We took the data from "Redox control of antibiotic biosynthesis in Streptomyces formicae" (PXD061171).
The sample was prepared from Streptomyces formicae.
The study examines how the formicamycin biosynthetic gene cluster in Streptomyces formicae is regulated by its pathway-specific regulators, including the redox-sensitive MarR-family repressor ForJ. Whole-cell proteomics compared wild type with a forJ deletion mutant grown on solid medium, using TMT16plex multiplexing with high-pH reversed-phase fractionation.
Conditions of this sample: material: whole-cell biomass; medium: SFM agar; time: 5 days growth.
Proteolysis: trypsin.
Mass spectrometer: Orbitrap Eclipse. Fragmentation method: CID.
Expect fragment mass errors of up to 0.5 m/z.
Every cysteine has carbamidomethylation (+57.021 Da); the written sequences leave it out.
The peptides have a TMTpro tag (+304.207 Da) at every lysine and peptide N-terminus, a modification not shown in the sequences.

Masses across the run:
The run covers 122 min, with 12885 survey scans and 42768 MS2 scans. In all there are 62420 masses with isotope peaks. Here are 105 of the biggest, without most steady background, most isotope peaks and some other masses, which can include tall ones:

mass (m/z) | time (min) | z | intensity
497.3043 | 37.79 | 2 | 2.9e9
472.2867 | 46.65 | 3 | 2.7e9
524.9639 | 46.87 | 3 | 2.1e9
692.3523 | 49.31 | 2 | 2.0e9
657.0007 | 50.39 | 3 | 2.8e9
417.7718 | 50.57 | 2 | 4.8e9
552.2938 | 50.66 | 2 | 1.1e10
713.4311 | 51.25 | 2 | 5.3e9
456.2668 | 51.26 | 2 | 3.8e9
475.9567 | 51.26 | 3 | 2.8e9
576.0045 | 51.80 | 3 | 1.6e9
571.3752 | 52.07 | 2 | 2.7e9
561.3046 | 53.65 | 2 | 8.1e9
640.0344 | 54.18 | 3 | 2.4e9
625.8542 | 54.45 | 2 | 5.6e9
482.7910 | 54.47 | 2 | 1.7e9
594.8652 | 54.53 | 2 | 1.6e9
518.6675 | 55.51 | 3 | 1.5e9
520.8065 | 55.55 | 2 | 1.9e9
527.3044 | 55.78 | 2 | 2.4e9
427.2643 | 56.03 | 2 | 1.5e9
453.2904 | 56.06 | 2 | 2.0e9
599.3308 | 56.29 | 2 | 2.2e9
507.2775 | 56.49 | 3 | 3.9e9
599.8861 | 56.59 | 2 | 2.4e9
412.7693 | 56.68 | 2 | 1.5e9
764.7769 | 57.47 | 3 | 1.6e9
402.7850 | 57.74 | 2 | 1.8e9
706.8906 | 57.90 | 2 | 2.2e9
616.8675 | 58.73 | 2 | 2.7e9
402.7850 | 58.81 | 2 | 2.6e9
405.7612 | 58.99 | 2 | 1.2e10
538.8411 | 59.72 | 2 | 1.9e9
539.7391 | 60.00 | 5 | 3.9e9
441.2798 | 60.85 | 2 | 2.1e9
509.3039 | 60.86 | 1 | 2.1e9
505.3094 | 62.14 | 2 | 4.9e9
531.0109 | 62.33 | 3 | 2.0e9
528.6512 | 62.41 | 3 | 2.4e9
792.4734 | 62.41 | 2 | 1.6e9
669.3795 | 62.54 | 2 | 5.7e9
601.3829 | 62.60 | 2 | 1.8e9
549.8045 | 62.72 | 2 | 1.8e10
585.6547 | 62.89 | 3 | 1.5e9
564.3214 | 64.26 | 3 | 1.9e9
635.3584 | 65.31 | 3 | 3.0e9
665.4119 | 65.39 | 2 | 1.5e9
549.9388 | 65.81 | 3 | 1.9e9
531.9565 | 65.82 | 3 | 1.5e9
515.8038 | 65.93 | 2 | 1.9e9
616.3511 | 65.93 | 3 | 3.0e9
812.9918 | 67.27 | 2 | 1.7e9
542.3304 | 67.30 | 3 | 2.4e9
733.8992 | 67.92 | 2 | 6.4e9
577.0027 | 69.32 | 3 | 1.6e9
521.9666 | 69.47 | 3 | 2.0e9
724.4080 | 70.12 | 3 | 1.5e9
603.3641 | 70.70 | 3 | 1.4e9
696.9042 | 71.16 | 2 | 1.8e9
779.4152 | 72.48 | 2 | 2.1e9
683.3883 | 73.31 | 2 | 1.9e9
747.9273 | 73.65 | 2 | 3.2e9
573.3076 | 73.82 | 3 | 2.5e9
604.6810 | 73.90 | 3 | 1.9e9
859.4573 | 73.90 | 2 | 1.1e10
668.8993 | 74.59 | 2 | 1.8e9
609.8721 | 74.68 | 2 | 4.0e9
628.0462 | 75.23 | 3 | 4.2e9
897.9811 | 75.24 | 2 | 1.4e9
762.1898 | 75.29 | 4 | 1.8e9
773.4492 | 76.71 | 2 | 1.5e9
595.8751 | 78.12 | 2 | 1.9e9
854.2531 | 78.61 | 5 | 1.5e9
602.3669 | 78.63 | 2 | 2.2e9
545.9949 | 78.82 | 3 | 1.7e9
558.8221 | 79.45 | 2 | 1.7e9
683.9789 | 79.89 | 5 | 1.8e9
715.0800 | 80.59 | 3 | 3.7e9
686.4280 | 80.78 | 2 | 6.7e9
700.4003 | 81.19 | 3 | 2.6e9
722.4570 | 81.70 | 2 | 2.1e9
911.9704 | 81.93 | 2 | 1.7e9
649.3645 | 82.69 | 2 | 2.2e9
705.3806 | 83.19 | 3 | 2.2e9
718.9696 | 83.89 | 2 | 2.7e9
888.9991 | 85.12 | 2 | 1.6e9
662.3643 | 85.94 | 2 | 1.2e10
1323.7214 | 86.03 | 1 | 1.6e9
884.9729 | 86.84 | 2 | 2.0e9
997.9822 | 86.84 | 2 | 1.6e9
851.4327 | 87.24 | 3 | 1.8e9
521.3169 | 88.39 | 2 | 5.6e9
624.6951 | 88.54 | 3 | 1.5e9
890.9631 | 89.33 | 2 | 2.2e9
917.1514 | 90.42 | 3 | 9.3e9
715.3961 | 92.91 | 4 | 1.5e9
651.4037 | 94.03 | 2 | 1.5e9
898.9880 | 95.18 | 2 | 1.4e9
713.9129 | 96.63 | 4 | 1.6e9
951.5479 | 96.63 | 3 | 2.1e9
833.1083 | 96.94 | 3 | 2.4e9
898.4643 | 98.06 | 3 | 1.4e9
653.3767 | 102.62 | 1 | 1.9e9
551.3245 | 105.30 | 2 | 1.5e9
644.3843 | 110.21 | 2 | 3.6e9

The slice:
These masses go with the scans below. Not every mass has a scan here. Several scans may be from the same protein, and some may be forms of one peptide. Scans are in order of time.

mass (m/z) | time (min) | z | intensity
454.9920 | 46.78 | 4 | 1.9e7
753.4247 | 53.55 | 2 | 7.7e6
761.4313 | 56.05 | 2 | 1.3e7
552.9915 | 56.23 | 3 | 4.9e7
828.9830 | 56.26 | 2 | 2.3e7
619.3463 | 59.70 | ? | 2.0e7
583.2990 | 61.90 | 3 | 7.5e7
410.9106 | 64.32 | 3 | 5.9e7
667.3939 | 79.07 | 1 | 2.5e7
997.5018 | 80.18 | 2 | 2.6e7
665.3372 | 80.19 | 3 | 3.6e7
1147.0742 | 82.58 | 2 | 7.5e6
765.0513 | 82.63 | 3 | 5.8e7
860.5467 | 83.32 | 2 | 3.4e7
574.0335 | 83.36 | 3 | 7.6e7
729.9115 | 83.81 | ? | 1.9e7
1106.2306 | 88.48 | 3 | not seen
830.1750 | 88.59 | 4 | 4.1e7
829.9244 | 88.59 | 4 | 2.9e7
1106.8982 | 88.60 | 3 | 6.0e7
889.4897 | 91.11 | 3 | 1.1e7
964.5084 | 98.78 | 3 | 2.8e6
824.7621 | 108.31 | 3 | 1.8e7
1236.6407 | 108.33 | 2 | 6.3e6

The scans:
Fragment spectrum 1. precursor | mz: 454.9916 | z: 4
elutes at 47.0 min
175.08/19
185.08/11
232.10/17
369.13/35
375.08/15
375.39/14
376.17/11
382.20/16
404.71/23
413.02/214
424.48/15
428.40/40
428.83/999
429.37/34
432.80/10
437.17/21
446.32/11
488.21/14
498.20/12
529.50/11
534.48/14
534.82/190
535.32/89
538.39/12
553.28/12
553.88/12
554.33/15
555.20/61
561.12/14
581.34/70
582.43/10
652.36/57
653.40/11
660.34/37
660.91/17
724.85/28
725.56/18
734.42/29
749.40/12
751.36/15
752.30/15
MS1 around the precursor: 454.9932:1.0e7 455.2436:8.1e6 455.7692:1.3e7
Peak identities: 369.13: y3+ +HGR, 555.20: y5+ +GE, 413.02: y11+++, 581.34: b2+ +FE, 404.71: b4++ +AR, 534.82: b6++ +PY, 660.34: b9++ +PPG, 724.85: b10++ +E, 582.43: b2+ M+1
Proposed sequence: FEARPYPPGEHGR
Confidence: very high
Source protein: Small ribosomal subunit protein uS4 (rpsD, A0A291Q476)

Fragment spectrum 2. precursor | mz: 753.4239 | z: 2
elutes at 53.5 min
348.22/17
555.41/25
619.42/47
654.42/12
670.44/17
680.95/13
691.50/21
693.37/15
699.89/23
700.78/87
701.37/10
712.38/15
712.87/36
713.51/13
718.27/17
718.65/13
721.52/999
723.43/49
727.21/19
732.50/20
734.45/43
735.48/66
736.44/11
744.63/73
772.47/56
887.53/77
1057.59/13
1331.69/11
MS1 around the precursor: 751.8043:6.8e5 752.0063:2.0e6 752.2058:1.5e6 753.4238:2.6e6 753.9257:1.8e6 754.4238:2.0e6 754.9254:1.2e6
Peak identities: 619.42: y5+, 734.45: y6+ +D, 772.47: b4+, 887.53: b5+ +D
Proposed sequence: VRPDDVVM[Oxidation]VR
Confidence: high
Source protein: Small ribosomal subunit protein uS4 (rpsD, A0A291Q476)

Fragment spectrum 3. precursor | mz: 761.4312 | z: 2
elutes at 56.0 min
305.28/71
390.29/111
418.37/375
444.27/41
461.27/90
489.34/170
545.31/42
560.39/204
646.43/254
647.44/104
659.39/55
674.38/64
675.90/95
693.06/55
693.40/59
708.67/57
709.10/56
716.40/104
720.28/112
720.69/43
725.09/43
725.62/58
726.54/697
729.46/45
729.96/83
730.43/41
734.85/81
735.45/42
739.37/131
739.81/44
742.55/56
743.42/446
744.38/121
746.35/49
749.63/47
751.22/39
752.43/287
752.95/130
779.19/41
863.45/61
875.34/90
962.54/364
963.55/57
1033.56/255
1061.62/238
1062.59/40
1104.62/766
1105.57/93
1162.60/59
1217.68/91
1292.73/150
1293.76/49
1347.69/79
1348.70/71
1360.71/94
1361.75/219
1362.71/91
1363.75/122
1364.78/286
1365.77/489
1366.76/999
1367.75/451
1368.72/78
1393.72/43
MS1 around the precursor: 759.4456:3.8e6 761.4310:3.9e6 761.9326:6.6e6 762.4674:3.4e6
Peak identities: 461.27: y4+, 659.39: y6+ +VV, 962.54: y9+ +SDT, 1033.56: y10+ +A, 1104.62: y11+ +A, 418.37: b1+ +L, 489.34: b2+ +A, 647.44: b4+ +AS, 863.45: b6+ +DT, 1061.62: b8+ +VV, 1162.60: b9+ +T, 1347.69: b11+ +NA, 444.27: y4-NH3+, 742.55: y7-H2O+, 743.42: y7-NH3+, 390.29: a1+, 560.39: y5+ or b3+, 752.43: p-H2O++, 963.55: y9+ M+1, 1062.59: b8+ M+1, 1105.57: y11+ M+1, 1348.70: b11+ M+1
Proposed sequence: LAASDTVVTNAR
Confidence: very high
Source protein: D-3-phosphoglycerate dehydrogenase (KY5_2969, A0A291Q918)

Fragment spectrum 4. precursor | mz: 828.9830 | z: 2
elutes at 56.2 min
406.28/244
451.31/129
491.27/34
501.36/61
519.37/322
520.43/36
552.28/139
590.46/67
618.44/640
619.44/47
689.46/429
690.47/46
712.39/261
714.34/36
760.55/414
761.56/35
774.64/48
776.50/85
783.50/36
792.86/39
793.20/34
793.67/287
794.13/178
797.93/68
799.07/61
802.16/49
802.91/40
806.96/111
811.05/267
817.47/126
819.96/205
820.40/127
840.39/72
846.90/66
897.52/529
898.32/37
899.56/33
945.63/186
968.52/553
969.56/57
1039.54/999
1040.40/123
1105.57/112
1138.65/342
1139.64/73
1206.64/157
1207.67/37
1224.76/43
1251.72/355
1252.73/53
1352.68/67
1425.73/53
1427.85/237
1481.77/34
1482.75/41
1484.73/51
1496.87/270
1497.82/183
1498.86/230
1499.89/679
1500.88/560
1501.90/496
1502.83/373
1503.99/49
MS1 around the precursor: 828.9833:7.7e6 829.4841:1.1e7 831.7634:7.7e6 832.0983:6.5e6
Peak identities: 451.31: y1+ +K, 552.28: y2+ +T, 712.39: y3+ +C, 840.39: y4+ +Q, 897.52: y5+ +G, 968.52: y6+ +A, 1039.54: y7+ +A, 1138.65: y8+ +V, 1251.72: y9+ +L, 406.28: b1+ +T, 519.37: b2+ +L, 618.44: b3+ +V, 689.46: b4+ +A, 760.55: b5+ +A, 817.47: b6+ +G, 945.63: b7+ +Q, 1105.57: b8+ +C, 1206.64: b9+ +T, 501.36: b2-H2O+, 491.27: a2+, 590.46: a3+, 819.96: p-H2O++, 619.44: b3+ M+1, 690.47: b4+ M+1, 761.56: b5+ M+1, 898.32: y5+ M+1, 969.56: y6+ M+1, 1040.40: y7+ M+1, 1139.64: y8+ M+1, 1207.67: b9+ M+1, 1252.73: y9+ M+1
Proposed sequence: TLVAAGQCTK
Confidence: very high
Source protein: Formaldehyde dehydrogenase MscR, NAD/mycothiol-dependent / S-nitrosomycothiol reductase MscR (KY5_7790, A0A291QMM6)

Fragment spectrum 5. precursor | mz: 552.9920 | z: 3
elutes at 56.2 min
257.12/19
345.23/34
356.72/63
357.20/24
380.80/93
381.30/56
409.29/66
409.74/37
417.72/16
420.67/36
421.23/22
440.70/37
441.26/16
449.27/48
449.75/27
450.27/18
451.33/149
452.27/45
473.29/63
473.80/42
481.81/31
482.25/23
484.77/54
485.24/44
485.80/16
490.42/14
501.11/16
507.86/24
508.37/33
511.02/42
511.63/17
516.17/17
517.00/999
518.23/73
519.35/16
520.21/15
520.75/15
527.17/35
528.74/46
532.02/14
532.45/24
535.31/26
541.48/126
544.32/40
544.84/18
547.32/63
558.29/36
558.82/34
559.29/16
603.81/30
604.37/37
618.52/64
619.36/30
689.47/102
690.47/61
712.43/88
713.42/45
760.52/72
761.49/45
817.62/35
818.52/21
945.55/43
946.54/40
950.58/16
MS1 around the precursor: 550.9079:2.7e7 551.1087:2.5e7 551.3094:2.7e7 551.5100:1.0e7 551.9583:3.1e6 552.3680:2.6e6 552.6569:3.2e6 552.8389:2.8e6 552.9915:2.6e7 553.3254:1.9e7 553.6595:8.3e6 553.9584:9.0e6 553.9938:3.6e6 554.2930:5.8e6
The same neutral mass as scan 4, at another charge and at about the same time. Shared peaks include that scan's b3+, b4+, b5+, b6+, b7+, y1+ and y3+.
Peak identities: 451.33: y1+ +K, 712.43: y3+ +CT, 449.27: y5++ +GQ, 484.77: y6++ +A, 618.52: b3+ +TLV, 689.47: b4+ +A, 760.52: b5+ +A, 380.80: b5++, 817.62: b6+ +G, 409.29: b6++, 945.55: b7+ +Q, 473.29: b7++, 603.81: b9++ +CT, 535.31: y2-NH3+, 452.27: y1+ M+1, 619.36: b3+ M+1, 713.42: y3+ M+1, 761.49: b5+ M+1, 818.52: b6+ M+1
Proposed sequence: TLVAAGQCTK
Confidence: very high
Source protein: Formaldehyde dehydrogenase MscR, NAD/mycothiol-dependent / S-nitrosomycothiol reductase MscR (KY5_7790, A0A291QMM6)

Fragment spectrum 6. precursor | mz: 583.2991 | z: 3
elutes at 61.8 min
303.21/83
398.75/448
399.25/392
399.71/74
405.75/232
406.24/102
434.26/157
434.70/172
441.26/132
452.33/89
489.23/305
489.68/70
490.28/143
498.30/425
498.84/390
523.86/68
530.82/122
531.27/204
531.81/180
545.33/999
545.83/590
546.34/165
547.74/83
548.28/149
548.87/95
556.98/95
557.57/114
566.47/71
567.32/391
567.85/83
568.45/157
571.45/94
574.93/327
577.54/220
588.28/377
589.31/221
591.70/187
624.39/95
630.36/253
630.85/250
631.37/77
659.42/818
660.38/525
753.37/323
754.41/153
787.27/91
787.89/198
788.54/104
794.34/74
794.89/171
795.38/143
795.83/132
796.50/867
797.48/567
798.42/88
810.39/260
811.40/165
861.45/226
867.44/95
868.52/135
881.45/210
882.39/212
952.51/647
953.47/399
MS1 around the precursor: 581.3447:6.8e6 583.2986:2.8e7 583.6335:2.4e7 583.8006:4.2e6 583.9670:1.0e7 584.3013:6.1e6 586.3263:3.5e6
Peak identities: 303.21: y2+ +QR, 489.23: y3+ +W, 588.28: y4+ +V, 659.42: y5+ +A, 796.50: y6+ +H, 398.75: y6++, 867.44: y7+ +A, 434.70: y7++, 498.30: y9++ +GA, 452.33: b1+ +F, 567.32: b2+ +D, 624.39: b3+ +G, 753.37: b4+ +E, 810.39: b5+ +G, 881.45: b6+ +A, 441.26: b6++, 952.51: b7+ +A, 545.33: b8++ +H, 630.36: b10++ +AV, 787.89: b12++ +WQ, 577.54: p-H2O+++, 754.41: b4+ M+1, 797.48: y6+ M+1, 811.40: b5+ M+1, 953.47: b7+ M+1
Proposed sequence: FDGEGAAHAVWQR
Confidence: very high
Source protein: Histidinol-phosphate aminotransferase (hisC, A0A291Q5Q3)

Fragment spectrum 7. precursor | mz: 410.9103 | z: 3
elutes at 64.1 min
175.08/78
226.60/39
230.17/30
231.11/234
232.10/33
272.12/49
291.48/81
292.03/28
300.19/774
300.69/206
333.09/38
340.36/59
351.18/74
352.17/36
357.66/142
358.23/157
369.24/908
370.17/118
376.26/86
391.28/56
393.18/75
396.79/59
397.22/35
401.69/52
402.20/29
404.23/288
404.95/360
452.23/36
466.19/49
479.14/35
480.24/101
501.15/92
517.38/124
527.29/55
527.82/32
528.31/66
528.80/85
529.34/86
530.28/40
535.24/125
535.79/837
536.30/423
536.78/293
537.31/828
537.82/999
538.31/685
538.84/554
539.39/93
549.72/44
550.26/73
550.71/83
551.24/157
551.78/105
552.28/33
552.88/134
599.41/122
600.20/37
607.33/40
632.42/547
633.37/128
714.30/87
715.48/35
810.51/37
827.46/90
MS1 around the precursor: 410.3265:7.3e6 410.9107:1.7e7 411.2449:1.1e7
Peak identities: none made
Proposed sequence: no peptide assigned

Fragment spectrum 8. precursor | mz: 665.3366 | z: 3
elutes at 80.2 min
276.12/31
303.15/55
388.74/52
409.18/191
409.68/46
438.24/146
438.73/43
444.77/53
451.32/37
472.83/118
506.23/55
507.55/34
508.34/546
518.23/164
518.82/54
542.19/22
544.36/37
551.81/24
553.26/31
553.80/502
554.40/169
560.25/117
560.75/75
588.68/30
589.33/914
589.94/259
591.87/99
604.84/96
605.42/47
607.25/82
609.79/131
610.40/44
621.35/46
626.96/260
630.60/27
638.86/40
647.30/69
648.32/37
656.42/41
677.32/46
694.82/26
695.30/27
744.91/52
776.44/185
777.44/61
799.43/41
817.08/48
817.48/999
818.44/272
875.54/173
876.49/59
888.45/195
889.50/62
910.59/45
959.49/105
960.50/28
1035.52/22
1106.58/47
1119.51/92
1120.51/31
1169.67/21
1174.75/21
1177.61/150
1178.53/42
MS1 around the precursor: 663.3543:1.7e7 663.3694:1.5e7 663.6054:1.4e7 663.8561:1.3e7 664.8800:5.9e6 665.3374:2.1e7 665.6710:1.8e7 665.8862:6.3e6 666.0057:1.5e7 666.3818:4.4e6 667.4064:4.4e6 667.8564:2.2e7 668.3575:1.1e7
Peak identities: 276.12: y2+ +TR, 506.23: y4+ +DD, 607.25: y5+ +T, 817.48: y7+ +PL, 409.18: y7++, 888.45: y8+ +A, 444.77: y8++, 959.49: y9+ +A, 1119.51: y10+ +C, 560.25: y10++, 609.79: y11++ +V, 677.32: b3+ +ADW, 776.44: b4+ +V, 875.54: b5+ +V, 438.24: b5++, 1035.52: b6+ +C, 1106.58: b7+ +A, 553.80: b7++, 1177.61: b8+ +A, 589.33: b8++, 744.91: b11++ +PLT, 910.59: b14++ +DDT, 799.43: y7-H2O+, 777.44: b4+ M+1, 818.44: y7+ M+1, 876.49: b5+ M+1, 889.50: y8+ M+1, 960.50: y9+ M+1, 1120.51: y10+ M+1, 1178.53: b8+ M+1
Proposed sequence: ADWVVCAAPLTDDTR
Confidence: very high
Source protein: D-3-phosphoglycerate dehydrogenase (KY5_2969, A0A291Q918)

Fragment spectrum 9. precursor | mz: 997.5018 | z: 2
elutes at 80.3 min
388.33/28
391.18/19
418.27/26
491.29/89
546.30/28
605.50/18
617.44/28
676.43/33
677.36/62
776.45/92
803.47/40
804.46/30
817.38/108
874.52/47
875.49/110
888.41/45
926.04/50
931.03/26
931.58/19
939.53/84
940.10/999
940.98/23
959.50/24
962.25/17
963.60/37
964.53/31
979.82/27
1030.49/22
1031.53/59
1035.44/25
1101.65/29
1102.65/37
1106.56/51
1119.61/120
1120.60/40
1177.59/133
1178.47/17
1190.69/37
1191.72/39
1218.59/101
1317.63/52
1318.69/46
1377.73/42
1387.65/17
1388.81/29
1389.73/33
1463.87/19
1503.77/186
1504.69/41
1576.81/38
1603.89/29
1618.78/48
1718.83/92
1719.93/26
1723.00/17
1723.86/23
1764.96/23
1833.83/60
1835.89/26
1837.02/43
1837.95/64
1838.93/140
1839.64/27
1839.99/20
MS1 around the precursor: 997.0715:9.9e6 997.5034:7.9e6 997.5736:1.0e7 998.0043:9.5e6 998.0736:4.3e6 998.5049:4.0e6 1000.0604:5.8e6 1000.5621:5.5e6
Same neutral mass as scan 8, in a different charge state and at about the same time. Shared peaks include scan 8's b5+, b6+, b7+, b8+, y7+, y8+, y9+ and y10+.
Peak identities: 391.18: y3+ +DTR, 817.38: y7+, 888.41: y8+ +A, 959.50: y9+ +A, 1119.61: y10+ +C, 1218.59: y11+ +V, 1317.63: y12+ +V, 1503.77: y13+ +W, 1618.78: y14+ +D, 491.29: b2+ +AD, 677.36: b3+ +W, 776.45: b4+ +V, 875.49: b5+ +V, 1035.44: b6+ +C, 1106.56: b7+ +A, 1177.59: b8+ +A, 1387.65: b10+ +PL, 1603.89: b12+ +TD, 1718.83: b13+ +D, 1101.65: y10-H2O+, 1120.60: y10+ M+1, 1178.47: b8+ M+1, 1318.69: y12+ M+1, 1504.69: y13+ M+1, 1719.93: b13+ M+1
Proposed sequence: ADWVVCAAPLTDDTR
Confidence: very high
Source protein: D-3-phosphoglycerate dehydrogenase (KY5_2969, A0A291Q918)

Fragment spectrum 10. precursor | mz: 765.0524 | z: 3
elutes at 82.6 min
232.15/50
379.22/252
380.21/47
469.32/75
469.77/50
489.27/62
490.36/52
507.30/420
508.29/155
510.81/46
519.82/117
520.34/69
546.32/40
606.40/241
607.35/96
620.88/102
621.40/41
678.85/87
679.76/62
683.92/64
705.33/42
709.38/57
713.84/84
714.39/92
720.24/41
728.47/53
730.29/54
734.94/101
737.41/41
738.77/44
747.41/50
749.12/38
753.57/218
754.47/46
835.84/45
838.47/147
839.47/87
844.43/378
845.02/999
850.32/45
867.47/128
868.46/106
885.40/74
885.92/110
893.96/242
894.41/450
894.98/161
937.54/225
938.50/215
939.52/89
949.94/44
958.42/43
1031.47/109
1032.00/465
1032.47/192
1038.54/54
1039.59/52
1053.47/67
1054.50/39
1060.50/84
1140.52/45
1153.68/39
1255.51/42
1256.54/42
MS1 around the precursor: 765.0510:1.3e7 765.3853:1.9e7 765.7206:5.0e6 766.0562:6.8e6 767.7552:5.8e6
Peak identities: 232.15: y2+ +GR, 379.22: y3+ +F, 507.30: y4+ +Q, 606.40: y5+ +V, 753.57: y6+ +F, 867.47: y7+ +N, 938.50: y8+ +A, 1053.47: y9+ +D, 1140.52: y10+ +S, 1255.51: y11+ +D, 728.47: y13++ +VT, 546.32: b3+ +ALG, 709.38: b4+ +Y, 838.47: b5+ +E, 937.54: b6+ +V, 1038.54: b7+ +T, 519.82: b7++, 1153.68: b8+ +D, 620.88: b9++ +S, 713.84: b11++ +DA, 844.43: b13++ +NF, 1032.00: b16++ +VQF, 1060.50: b17++ +G, 893.96: b14++ or y16-H2O++, 380.21: y3+ M+1, 508.29: y4+ M+1, 607.35: y5+ M+1, 754.47: y6+ M+1, 839.47: b5+ M+1, 939.52: y8+ M+1, 1054.50: y9+ M+1, 1256.54: y11+ M+1
Proposed sequence: ALGYEVTDSDANFVQFGR
Confidence: very high
Source protein: Histidinol-phosphate aminotransferase (hisC, A0A291Q5Q3)

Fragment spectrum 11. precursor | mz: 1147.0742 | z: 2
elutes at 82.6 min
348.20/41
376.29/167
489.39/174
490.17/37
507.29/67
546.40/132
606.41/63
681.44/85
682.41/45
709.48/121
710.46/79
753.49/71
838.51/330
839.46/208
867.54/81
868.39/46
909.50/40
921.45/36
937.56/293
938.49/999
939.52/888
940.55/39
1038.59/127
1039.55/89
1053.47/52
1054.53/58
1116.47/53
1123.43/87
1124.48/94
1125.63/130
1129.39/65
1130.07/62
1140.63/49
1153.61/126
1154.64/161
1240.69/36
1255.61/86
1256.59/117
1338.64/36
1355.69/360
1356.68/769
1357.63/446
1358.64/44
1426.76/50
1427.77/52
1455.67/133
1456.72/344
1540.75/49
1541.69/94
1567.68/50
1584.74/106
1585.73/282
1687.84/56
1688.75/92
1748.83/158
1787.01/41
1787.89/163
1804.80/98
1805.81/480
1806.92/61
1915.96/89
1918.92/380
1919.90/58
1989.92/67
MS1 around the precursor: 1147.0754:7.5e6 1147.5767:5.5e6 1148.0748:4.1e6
Same neutral mass as scan 10, in a different charge state and at about the same time. Recurring here: scan 10's y4+, y5+, y6+, y7+, y8+, y9+, y10+ and y11+.
Peak identities: 507.29: y4+, 606.41: y5+ +V, 753.49: y6+ +F, 867.54: y7+ +N, 938.49: y8+ +A, 1053.47: y9+ +D, 1140.63: y10+ +S, 1255.61: y11+ +D, 1356.68: y12+ +T, 1455.67: y13+ +V, 1584.74: y14+ +E, 1804.80: y16+ +GY, 376.29: b1+ +A, 489.39: b2+ +L, 546.40: b3+ +G, 709.48: b4+ +Y, 838.51: b5+ +E, 937.56: b6+ +V, 1038.59: b7+ +T, 1153.61: b8+ +D, 1240.69: b9+ +S, 1355.69: b10+ +D, 1426.76: b11+ +A, 1540.75: b12+ +N, 1687.84: b13+ +F, 1787.01: b14+ +V, 921.45: y8-NH3+, 1338.64: y12-H2O+, 1567.68: y14-NH3+, 1787.89: y16-NH3+, 348.20: a1+, 681.44: a4+, 909.50: a6+, 1125.63: a8+, 839.46: b5+ M+1, 868.39: y7+ M+1, 1039.55: b7+ M+1, 1357.63: y12+ M+1, 1427.77: b11+ M+1
Proposed sequence: ALGYEVTDSDANFVQFGR
Confidence: very high
Source protein: Histidinol-phosphate aminotransferase (hisC, A0A291Q5Q3)

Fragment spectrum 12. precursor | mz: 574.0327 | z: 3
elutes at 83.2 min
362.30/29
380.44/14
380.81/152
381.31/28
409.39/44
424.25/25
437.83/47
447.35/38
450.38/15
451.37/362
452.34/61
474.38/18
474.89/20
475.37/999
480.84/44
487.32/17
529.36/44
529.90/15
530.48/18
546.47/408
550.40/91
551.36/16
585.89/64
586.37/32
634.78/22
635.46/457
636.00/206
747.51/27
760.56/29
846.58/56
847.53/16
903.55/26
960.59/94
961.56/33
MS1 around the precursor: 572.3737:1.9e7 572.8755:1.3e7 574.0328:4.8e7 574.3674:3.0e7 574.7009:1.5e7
Peak identities: 451.37: y1+ +K, 550.40: y2+ +V, 760.56: y4+ +PL, 380.81: y4++, 409.39: y5++ +G, 437.83: y6++ +G, 747.51: b4+, 846.58: b5+ +V, 903.55: b6+ +G, 960.59: b7+ +G, 480.84: b7++, 529.36: b8++ +P, 585.89: b9++ +L, 635.46: b10++ +V, 551.36: y2+ M+1, 847.53: b5+ M+1, 961.56: b7+ M+1
Proposed sequence: ESLIVGGPLVK
Confidence: very high
Source protein: 1-deoxy-D-xylulose 5-phosphate reductoisomerase (dxr, A0A291QH61)

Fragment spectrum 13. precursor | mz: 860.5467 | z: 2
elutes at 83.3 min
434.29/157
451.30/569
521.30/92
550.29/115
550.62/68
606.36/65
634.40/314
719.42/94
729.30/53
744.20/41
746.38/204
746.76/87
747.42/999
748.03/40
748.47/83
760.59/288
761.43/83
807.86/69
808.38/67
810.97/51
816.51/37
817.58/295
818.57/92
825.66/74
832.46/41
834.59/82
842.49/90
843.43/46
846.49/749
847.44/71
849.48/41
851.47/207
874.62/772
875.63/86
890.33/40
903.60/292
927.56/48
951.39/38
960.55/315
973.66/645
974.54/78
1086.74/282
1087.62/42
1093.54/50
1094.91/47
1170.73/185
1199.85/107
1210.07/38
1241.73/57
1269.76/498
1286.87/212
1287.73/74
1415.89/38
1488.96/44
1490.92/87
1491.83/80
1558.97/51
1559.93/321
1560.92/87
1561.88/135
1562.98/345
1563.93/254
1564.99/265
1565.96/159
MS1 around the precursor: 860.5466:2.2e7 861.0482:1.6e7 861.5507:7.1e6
The same neutral mass as scan 12, at another charge and at about the same time. Shared peaks include that scan's b4+, b5+, b6+, b7+, y1+, y2+ and y4+.
Peak identities: 451.30: y1+ +K, 550.29: y2+ +V, 760.59: y4+ +PL, 817.58: y5+ +G, 874.62: y6+ +G, 973.66: y7+ +V, 1086.74: y8+ +I, 1199.85: y9+ +L, 1286.87: y10+ +S, 434.29: b1+ +E, 521.30: b2+ +S, 634.40: b3+ +L, 747.42: b4+ +I, 846.49: b5+ +V, 903.60: b6+ +G, 960.55: b7+ +G, 1170.73: b9+ +PL, 1269.76: b10+ +V, 606.36: a3+, 719.42: a4+, 1241.73: a10+, 851.47: p-H2O++, 761.43: y4+ M+1, 818.57: y5+ M+1, 847.44: b5+ M+1, 875.63: y6+ M+1, 974.54: y7+ M+1, 1087.62: y8+ M+1, 1287.73: y10+ M+1
Proposed sequence: ESLIVGGPLVK
Confidence: very high
Source protein: 1-deoxy-D-xylulose 5-phosphate reductoisomerase (dxr, A0A291QH61)

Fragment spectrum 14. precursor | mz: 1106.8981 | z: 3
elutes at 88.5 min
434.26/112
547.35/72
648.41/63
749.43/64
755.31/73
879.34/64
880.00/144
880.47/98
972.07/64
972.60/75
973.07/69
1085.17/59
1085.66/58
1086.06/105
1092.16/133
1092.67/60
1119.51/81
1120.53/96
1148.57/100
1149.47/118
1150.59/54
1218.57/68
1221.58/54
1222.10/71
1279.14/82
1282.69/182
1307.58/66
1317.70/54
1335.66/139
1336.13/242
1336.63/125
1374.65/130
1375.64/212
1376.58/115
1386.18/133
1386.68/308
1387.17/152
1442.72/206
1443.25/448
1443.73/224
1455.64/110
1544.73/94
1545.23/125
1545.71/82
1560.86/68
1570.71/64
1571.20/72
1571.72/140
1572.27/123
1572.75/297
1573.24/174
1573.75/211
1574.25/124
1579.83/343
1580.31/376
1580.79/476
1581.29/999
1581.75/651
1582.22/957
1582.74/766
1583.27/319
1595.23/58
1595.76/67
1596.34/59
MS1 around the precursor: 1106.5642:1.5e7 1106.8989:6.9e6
Peak identities: 755.31: y6+, 1148.57: y9+ +TYE, 1374.65: y11+ +PE, 879.34: y15++, 1221.58: y22++, 434.26: b1+ +E, 547.35: b2+ +L, 648.41: b3+ +T, 1119.51: b9+, 1218.57: b10+ +V, 1317.70: b11+ +V, 972.07: b17++, 1085.17: b19++ +PE, 1571.72: b27++, 1570.71: y13-NH3+
Proposed sequence: ELTGGNGADVVIEAVGRPETYEQAFYAR at M+2
Confidence: low
Competing matches: ELTGGN[Deamidated]GADVVIEAVGRPETYEQAFYAR at M+1 (very low); ELTGGNGADVVIEAVGRPETYEQ[Deamidated]AFYAR at M+1 (very low)
Source protein: Formaldehyde dehydrogenase MscR, NAD/mycothiol-dependent / S-nitrosomycothiol reductase MscR (KY5_7790, A0A291QMM6)

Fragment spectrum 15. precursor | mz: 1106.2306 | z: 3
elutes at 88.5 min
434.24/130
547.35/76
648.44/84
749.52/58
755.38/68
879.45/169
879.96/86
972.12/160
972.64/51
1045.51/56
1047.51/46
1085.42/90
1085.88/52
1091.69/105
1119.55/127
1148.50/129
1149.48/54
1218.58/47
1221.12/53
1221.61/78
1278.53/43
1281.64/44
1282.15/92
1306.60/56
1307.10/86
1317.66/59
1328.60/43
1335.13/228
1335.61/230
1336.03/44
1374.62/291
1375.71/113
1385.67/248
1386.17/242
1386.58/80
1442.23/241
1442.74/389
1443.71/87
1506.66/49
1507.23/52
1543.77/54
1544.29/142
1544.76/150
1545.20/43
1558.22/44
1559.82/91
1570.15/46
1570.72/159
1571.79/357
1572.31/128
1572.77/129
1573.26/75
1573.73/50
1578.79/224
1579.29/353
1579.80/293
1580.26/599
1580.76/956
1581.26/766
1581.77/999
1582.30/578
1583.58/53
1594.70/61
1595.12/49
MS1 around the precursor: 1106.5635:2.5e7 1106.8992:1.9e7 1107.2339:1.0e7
Peak identities: 755.38: y6+, 1047.51: y8+ +YE, 1148.50: y9+ +T, 1374.62: y11+ +PE, 879.45: y15++, 1221.12: y22++, 1307.10: y24++ +GN, 1335.61: y25++ +G, 1385.67: y26++ +T, 1442.23: y27++ +L, 434.24: b1+ +E, 547.35: b2+ +L, 648.44: b3+ +T, 1119.55: b9+, 1218.58: b10+ +V, 1317.66: b11+ +V, 1559.82: b13+ +IE, 972.12: b17++, 1085.42: b19++ +PE, 1282.15: b22++ +TYE, 1571.79: b27++, 1570.72: y13-NH3+, 1149.48: y9+ M+1, 1375.71: y11+ M+1
Proposed sequence: ELTGGNGADVVIEAVGRPETYEQAFYAR
Confidence: very high
Source protein: Formaldehyde dehydrogenase MscR, NAD/mycothiol-dependent / S-nitrosomycothiol reductase MscR (KY5_7790, A0A291QMM6)

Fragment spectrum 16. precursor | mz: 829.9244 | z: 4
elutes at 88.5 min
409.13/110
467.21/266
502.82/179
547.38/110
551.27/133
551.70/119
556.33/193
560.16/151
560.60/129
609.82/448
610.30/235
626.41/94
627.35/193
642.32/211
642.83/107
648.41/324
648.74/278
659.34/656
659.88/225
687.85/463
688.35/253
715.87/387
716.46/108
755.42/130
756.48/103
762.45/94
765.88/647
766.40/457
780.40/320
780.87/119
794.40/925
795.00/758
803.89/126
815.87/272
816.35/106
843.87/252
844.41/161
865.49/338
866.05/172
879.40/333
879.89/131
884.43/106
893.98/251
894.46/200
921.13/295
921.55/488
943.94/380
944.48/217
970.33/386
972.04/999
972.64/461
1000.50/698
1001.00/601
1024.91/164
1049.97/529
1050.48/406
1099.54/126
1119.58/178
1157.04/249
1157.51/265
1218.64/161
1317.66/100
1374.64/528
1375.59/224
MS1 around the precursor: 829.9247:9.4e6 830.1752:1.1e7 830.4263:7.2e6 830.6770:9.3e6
The same neutral mass as scan 15, at another charge and at about the same time. Shared peaks include scan 15's b3+, b9+, b10+, b11+, b17++, y6+, y11+ and y15++.
Peak identities: 409.13: y3+ +YAR, 556.33: y4+ +F, 627.35: y5+ +A, 755.42: y6+ +Q, 884.43: y7+ +E, 1374.64: y11+, 687.85: y11++, 794.40: y13++ +GR, 843.87: y14++ +V, 879.40: y15++ +A, 943.94: y16++ +E, 1000.50: y17++ +I, 1049.97: y18++ +V, 1099.54: y19++ +V, 1157.51: y20++ +D, 547.38: b2+ +EL, 648.41: b3+ +T, 762.45: b5+ +GG, 1119.58: b9+, 1218.64: b10+ +V, 1317.66: b11+ +V, 815.87: b14++ +IEA, 865.49: b15++ +V, 893.98: b16++ +G, 972.04: b17++ +R, 765.88: y12++ or y20-H2O+++, 1375.59: y11+ M+1
Proposed sequence: ELTGGNGADVVIEAVGRPETYEQAFYAR
Confidence: very high
Source protein: Formaldehyde dehydrogenase MscR, NAD/mycothiol-dependent / S-nitrosomycothiol reductase MscR (KY5_7790, A0A291QMM6)

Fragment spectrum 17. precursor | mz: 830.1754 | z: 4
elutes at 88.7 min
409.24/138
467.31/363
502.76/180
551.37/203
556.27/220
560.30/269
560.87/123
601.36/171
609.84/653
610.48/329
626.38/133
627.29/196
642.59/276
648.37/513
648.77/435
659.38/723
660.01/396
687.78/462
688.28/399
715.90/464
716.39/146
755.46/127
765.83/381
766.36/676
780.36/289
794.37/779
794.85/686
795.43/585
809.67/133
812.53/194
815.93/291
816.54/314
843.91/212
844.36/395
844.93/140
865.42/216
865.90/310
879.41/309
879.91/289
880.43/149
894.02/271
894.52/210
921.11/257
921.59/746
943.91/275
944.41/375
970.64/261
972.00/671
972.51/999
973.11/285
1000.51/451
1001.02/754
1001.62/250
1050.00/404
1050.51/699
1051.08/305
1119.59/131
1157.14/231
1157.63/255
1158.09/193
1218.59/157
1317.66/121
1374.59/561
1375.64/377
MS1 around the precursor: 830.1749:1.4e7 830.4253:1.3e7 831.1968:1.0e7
Peak identities: 409.24: y3+ +YAR, 556.27: y4+ +F, 627.29: y5+ +A, 755.46: y6+ +Q, 1374.59: y11+, 794.37: y13++ +GR, 844.36: y14++ +V, 879.41: y15++ +A, 944.41: y16++ +E, 1000.51: y17++ +I, 1050.51: y18++ +V, 1157.14: y20++ +DV, 648.37: b3+ +ELT, 1119.59: b9+, 1218.59: b10+ +V, 1317.66: b11+ +V, 815.93: b14++ +IEA, 865.90: b15++ +V, 894.02: b16++ +G, 972.51: b17++ +R, 1375.64: y11+ M+1
Proposed sequence: ELTGGNGADVVIEAVGRPETYEQAFYAR at M+1
Confidence: very high
Source protein: Formaldehyde dehydrogenase MscR, NAD/mycothiol-dependent / S-nitrosomycothiol reductase MscR (KY5_7790, A0A291QMM6)

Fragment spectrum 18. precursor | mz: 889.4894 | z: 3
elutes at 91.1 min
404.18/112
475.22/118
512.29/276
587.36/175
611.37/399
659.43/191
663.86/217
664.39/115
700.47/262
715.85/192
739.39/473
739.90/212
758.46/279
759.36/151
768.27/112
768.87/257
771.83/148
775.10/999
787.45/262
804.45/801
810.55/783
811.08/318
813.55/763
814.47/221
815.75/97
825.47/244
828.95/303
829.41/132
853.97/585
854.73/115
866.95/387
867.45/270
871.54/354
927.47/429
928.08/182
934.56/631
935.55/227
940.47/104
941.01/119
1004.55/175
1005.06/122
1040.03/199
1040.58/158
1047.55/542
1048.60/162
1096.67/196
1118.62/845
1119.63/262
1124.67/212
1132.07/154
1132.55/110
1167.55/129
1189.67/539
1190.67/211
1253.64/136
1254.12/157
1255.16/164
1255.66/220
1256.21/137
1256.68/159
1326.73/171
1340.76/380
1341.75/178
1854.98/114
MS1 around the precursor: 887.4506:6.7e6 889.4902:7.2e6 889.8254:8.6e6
Peak identities: 404.18: y4+, 475.22: y5+ +A, 659.43: y7+ +AL, 787.45: y8+ +Q, 934.56: y9+ +F, 1047.55: y10+ +L, 1118.62: y11+ +A, 1189.67: y12+ +A, 1326.73: y13+ +H, 663.86: y13++, 771.83: y15++ +SE, 829.41: y16++ +D, 927.47: y18++ +PV, 587.36: b3+ +PGQ, 700.47: b4+ +I, 813.55: b5+ +I, 1124.67: b8+ +PVD, 1340.76: b10+ +SE, 739.39: b11++ +H, 775.10: b12++ +A, 810.55: b13++ +A, 866.95: b14++ +L, 941.01: b15++ +F, 1004.55: b16++ +Q, 1040.03: b17++ +A, 1132.07: b19++ +LA, 1167.55: b20++ +A, 1096.67: b18++ or a8+, 814.47: b5+ M+1, 935.55: y9+ M+1, 1048.60: y10+ M+1, 1119.63: y11+ M+1, 1190.67: y12+ M+1, 1341.75: b10+ M+1
Proposed sequence: PGQIIPVDSEHAALFQALAAGTR
Confidence: very high
Source protein: 1-deoxy-D-xylulose 5-phosphate reductoisomerase (dxr, A0A291QH61)

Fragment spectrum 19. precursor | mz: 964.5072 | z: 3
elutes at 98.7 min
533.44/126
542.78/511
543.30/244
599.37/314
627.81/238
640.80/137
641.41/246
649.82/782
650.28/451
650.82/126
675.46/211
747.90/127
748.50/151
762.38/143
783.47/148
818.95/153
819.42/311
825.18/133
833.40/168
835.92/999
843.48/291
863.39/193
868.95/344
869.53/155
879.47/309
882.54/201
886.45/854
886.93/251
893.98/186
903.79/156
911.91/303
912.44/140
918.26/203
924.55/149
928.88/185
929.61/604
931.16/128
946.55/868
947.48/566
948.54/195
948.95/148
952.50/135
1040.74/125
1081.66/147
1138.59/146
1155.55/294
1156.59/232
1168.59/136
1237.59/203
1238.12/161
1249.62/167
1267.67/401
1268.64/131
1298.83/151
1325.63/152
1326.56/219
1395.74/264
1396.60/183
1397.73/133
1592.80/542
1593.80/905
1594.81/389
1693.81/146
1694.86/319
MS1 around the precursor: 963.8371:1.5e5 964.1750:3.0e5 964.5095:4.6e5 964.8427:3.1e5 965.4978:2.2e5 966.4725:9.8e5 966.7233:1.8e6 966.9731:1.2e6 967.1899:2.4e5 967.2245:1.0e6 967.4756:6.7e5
Peak identities: none made
Proposed sequence: unknown

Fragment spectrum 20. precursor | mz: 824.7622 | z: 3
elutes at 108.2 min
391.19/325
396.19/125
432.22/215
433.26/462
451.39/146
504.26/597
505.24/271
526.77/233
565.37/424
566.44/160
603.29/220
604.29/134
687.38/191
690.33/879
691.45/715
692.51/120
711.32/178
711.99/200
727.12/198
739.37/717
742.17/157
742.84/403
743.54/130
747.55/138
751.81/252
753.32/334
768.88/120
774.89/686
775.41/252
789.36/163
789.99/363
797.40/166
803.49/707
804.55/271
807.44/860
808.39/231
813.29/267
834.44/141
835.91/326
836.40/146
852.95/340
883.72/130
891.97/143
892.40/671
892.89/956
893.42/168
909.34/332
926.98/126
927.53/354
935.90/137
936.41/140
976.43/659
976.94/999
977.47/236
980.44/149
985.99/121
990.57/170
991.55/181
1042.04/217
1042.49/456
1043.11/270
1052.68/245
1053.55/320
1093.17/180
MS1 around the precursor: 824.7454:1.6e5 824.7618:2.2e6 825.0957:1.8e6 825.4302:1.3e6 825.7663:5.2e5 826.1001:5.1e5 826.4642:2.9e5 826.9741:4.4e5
Peak identities: 391.19: y3+ +TDR, 504.26: y4+ +L, 690.33: y6+ +SV, 803.49: y7+ +L, 711.32: y12++, 565.37: b2+ +FL, 834.44: b5+ +PDG, 1052.68: b7+ +FA, 742.84: b11++, 835.91: b12++ +W, 892.40: b13++ +L, 1042.04: b16++ +SVL, 603.29: y5+ or y10++, 505.24: y4+ M+1, 566.44: b2+ M+1, 804.55: y7+ M+1
Proposed sequence: FLPDGFASQDTWLSVLTDR
Confidence: high
Source protein: N-acetyltransferase domain-containing protein (KY5_1330c, A0A291Q4B3)

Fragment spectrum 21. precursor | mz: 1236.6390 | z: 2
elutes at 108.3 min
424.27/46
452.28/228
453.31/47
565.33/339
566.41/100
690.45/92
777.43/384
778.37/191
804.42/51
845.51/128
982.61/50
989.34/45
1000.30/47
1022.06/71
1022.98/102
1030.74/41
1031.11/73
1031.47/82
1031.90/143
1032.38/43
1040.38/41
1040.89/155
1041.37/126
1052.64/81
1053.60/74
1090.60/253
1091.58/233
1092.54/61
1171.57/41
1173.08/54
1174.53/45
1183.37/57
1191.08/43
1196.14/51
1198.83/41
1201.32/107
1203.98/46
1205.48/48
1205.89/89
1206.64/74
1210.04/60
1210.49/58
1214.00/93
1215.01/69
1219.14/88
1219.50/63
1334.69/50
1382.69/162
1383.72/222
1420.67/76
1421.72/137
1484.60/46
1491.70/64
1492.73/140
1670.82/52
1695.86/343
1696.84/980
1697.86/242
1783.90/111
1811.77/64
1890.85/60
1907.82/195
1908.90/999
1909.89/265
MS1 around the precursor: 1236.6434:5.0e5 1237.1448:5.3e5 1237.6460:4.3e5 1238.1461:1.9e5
Same neutral mass as scan 20, at another charge and at about the same time. Shared peaks include scan 20's b2+, b7+ and y6+.
Peak identities: 690.45: y6+, 1090.60: y9+ +TWL, 1205.48: y10+ +D, 1420.67: y12+ +SQ, 1491.70: y13+ +A, 1695.86: y15+ +GF, 1907.82: y17+ +PD, 452.28: b1+ +F, 565.33: b2+ +L, 777.43: b4+ +PD, 1052.64: b7+ +GFA, 1382.69: b10+ +SQD, 1890.85: y17-NH3+, 424.27: a1+, 453.31: b1+ M+1, 566.41: b2+ M+1, 778.37: b4+ M+1
Proposed sequence: FLPDGFASQDTWLSVLTDR
Confidence: very high
Source protein: N-acetyltransferase domain-containing protein (KY5_1330c, A0A291Q4B3)

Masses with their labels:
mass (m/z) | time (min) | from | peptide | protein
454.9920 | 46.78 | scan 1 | FEARPYPPGEHGR | rpsD
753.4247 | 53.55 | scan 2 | VRPDDVVM[Oxidation]VR | rpsD
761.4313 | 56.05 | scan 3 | LAASDTVVTNAR | D-3-phosphoglycerate dehydrogenase (A0A291Q918)
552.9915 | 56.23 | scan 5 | TLVAAGQCTK | Formaldehyde dehydrogenase MscR, NAD/mycothiol-dependent / S-nitrosomycothiol reductase MscR (A0A291QMM6)
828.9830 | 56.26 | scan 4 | TLVAAGQCTK | Formaldehyde dehydrogenase MscR, NAD/mycothiol-dependent / S-nitrosomycothiol reductase MscR (A0A291QMM6)
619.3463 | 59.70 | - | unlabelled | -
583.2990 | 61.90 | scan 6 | FDGEGAAHAVWQR | hisC
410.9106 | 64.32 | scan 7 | unlabelled | -
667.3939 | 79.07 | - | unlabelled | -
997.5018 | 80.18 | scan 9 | ADWVVCAAPLTDDTR | D-3-phosphoglycerate dehydrogenase (A0A291Q918)
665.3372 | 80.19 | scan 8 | ADWVVCAAPLTDDTR | D-3-phosphoglycerate dehydrogenase (A0A291Q918)
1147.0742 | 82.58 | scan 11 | ALGYEVTDSDANFVQFGR | hisC
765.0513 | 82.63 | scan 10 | ALGYEVTDSDANFVQFGR | hisC
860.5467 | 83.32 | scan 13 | ESLIVGGPLVK | dxr
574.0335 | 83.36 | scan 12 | ESLIVGGPLVK | dxr
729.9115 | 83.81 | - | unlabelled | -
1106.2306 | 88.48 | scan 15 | ELTGGNGADVVIEAVGRPETYEQAFYAR | Formaldehyde dehydrogenase MscR, NAD/mycothiol-dependent / S-nitrosomycothiol reductase MscR (A0A291QMM6)
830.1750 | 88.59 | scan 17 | ELTGGNGADVVIEAVGRPETYEQAFYAR at M+1 | Formaldehyde dehydrogenase MscR, NAD/mycothiol-dependent / S-nitrosomycothiol reductase MscR (A0A291QMM6)
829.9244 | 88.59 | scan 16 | ELTGGNGADVVIEAVGRPETYEQAFYAR | Formaldehyde dehydrogenase MscR, NAD/mycothiol-dependent / S-nitrosomycothiol reductase MscR (A0A291QMM6)
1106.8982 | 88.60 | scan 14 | ELTGGNGADVVIEAVGRPETYEQAFYAR at M+2 (uncertain) | Formaldehyde dehydrogenase MscR, NAD/mycothiol-dependent / S-nitrosomycothiol reductase MscR (A0A291QMM6)
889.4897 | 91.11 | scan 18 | PGQIIPVDSEHAALFQALAAGTR | dxr
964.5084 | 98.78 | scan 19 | unlabelled | -
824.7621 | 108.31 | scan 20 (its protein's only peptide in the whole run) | FLPDGFASQDTWLSVLTDR | N-acetyltransferase domain-containing protein (A0A291Q4B3) (rests on one peptide)
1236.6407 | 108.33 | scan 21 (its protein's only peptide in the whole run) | FLPDGFASQDTWLSVLTDR | N-acetyltransferase domain-containing protein (A0A291Q4B3) (rests on one peptide)

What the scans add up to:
- Scans 1 and 2: 2 peptides of Small ribosomal subunit protein uS4 (rpsD, A0A291Q476). These scans cover residues 27-39 and 133-142 of its 204 residues.
- Scans 3, 8 and 9: 2 peptides of D-3-phosphoglycerate dehydrogenase (KY5_2969, A0A291Q918). These scans cover residues 86-97 and 191-205 of its 318 residues.
- Scans 4, 5, 14, 15, 16 and 17: 2 peptides of Formaldehyde dehydrogenase MscR, NAD/mycothiol-dependent / S-nitrosomycothiol reductase MscR (KY5_7790, A0A291QMM6). These scans cover residues 138-147 and 242-269 of its 361 residues.
- Scans 6, 10 and 11: 2 peptides of Histidinol-phosphate aminotransferase (hisC, A0A291Q5Q3). These scans cover residues 305-335 of its 378 residues.
- Scans 12, 13 and 18: 2 peptides of 1-deoxy-D-xylulose 5-phosphate reductoisomerase (dxr, A0A291QH61). These scans cover residues 179-189 and 194-216 of its 446 residues.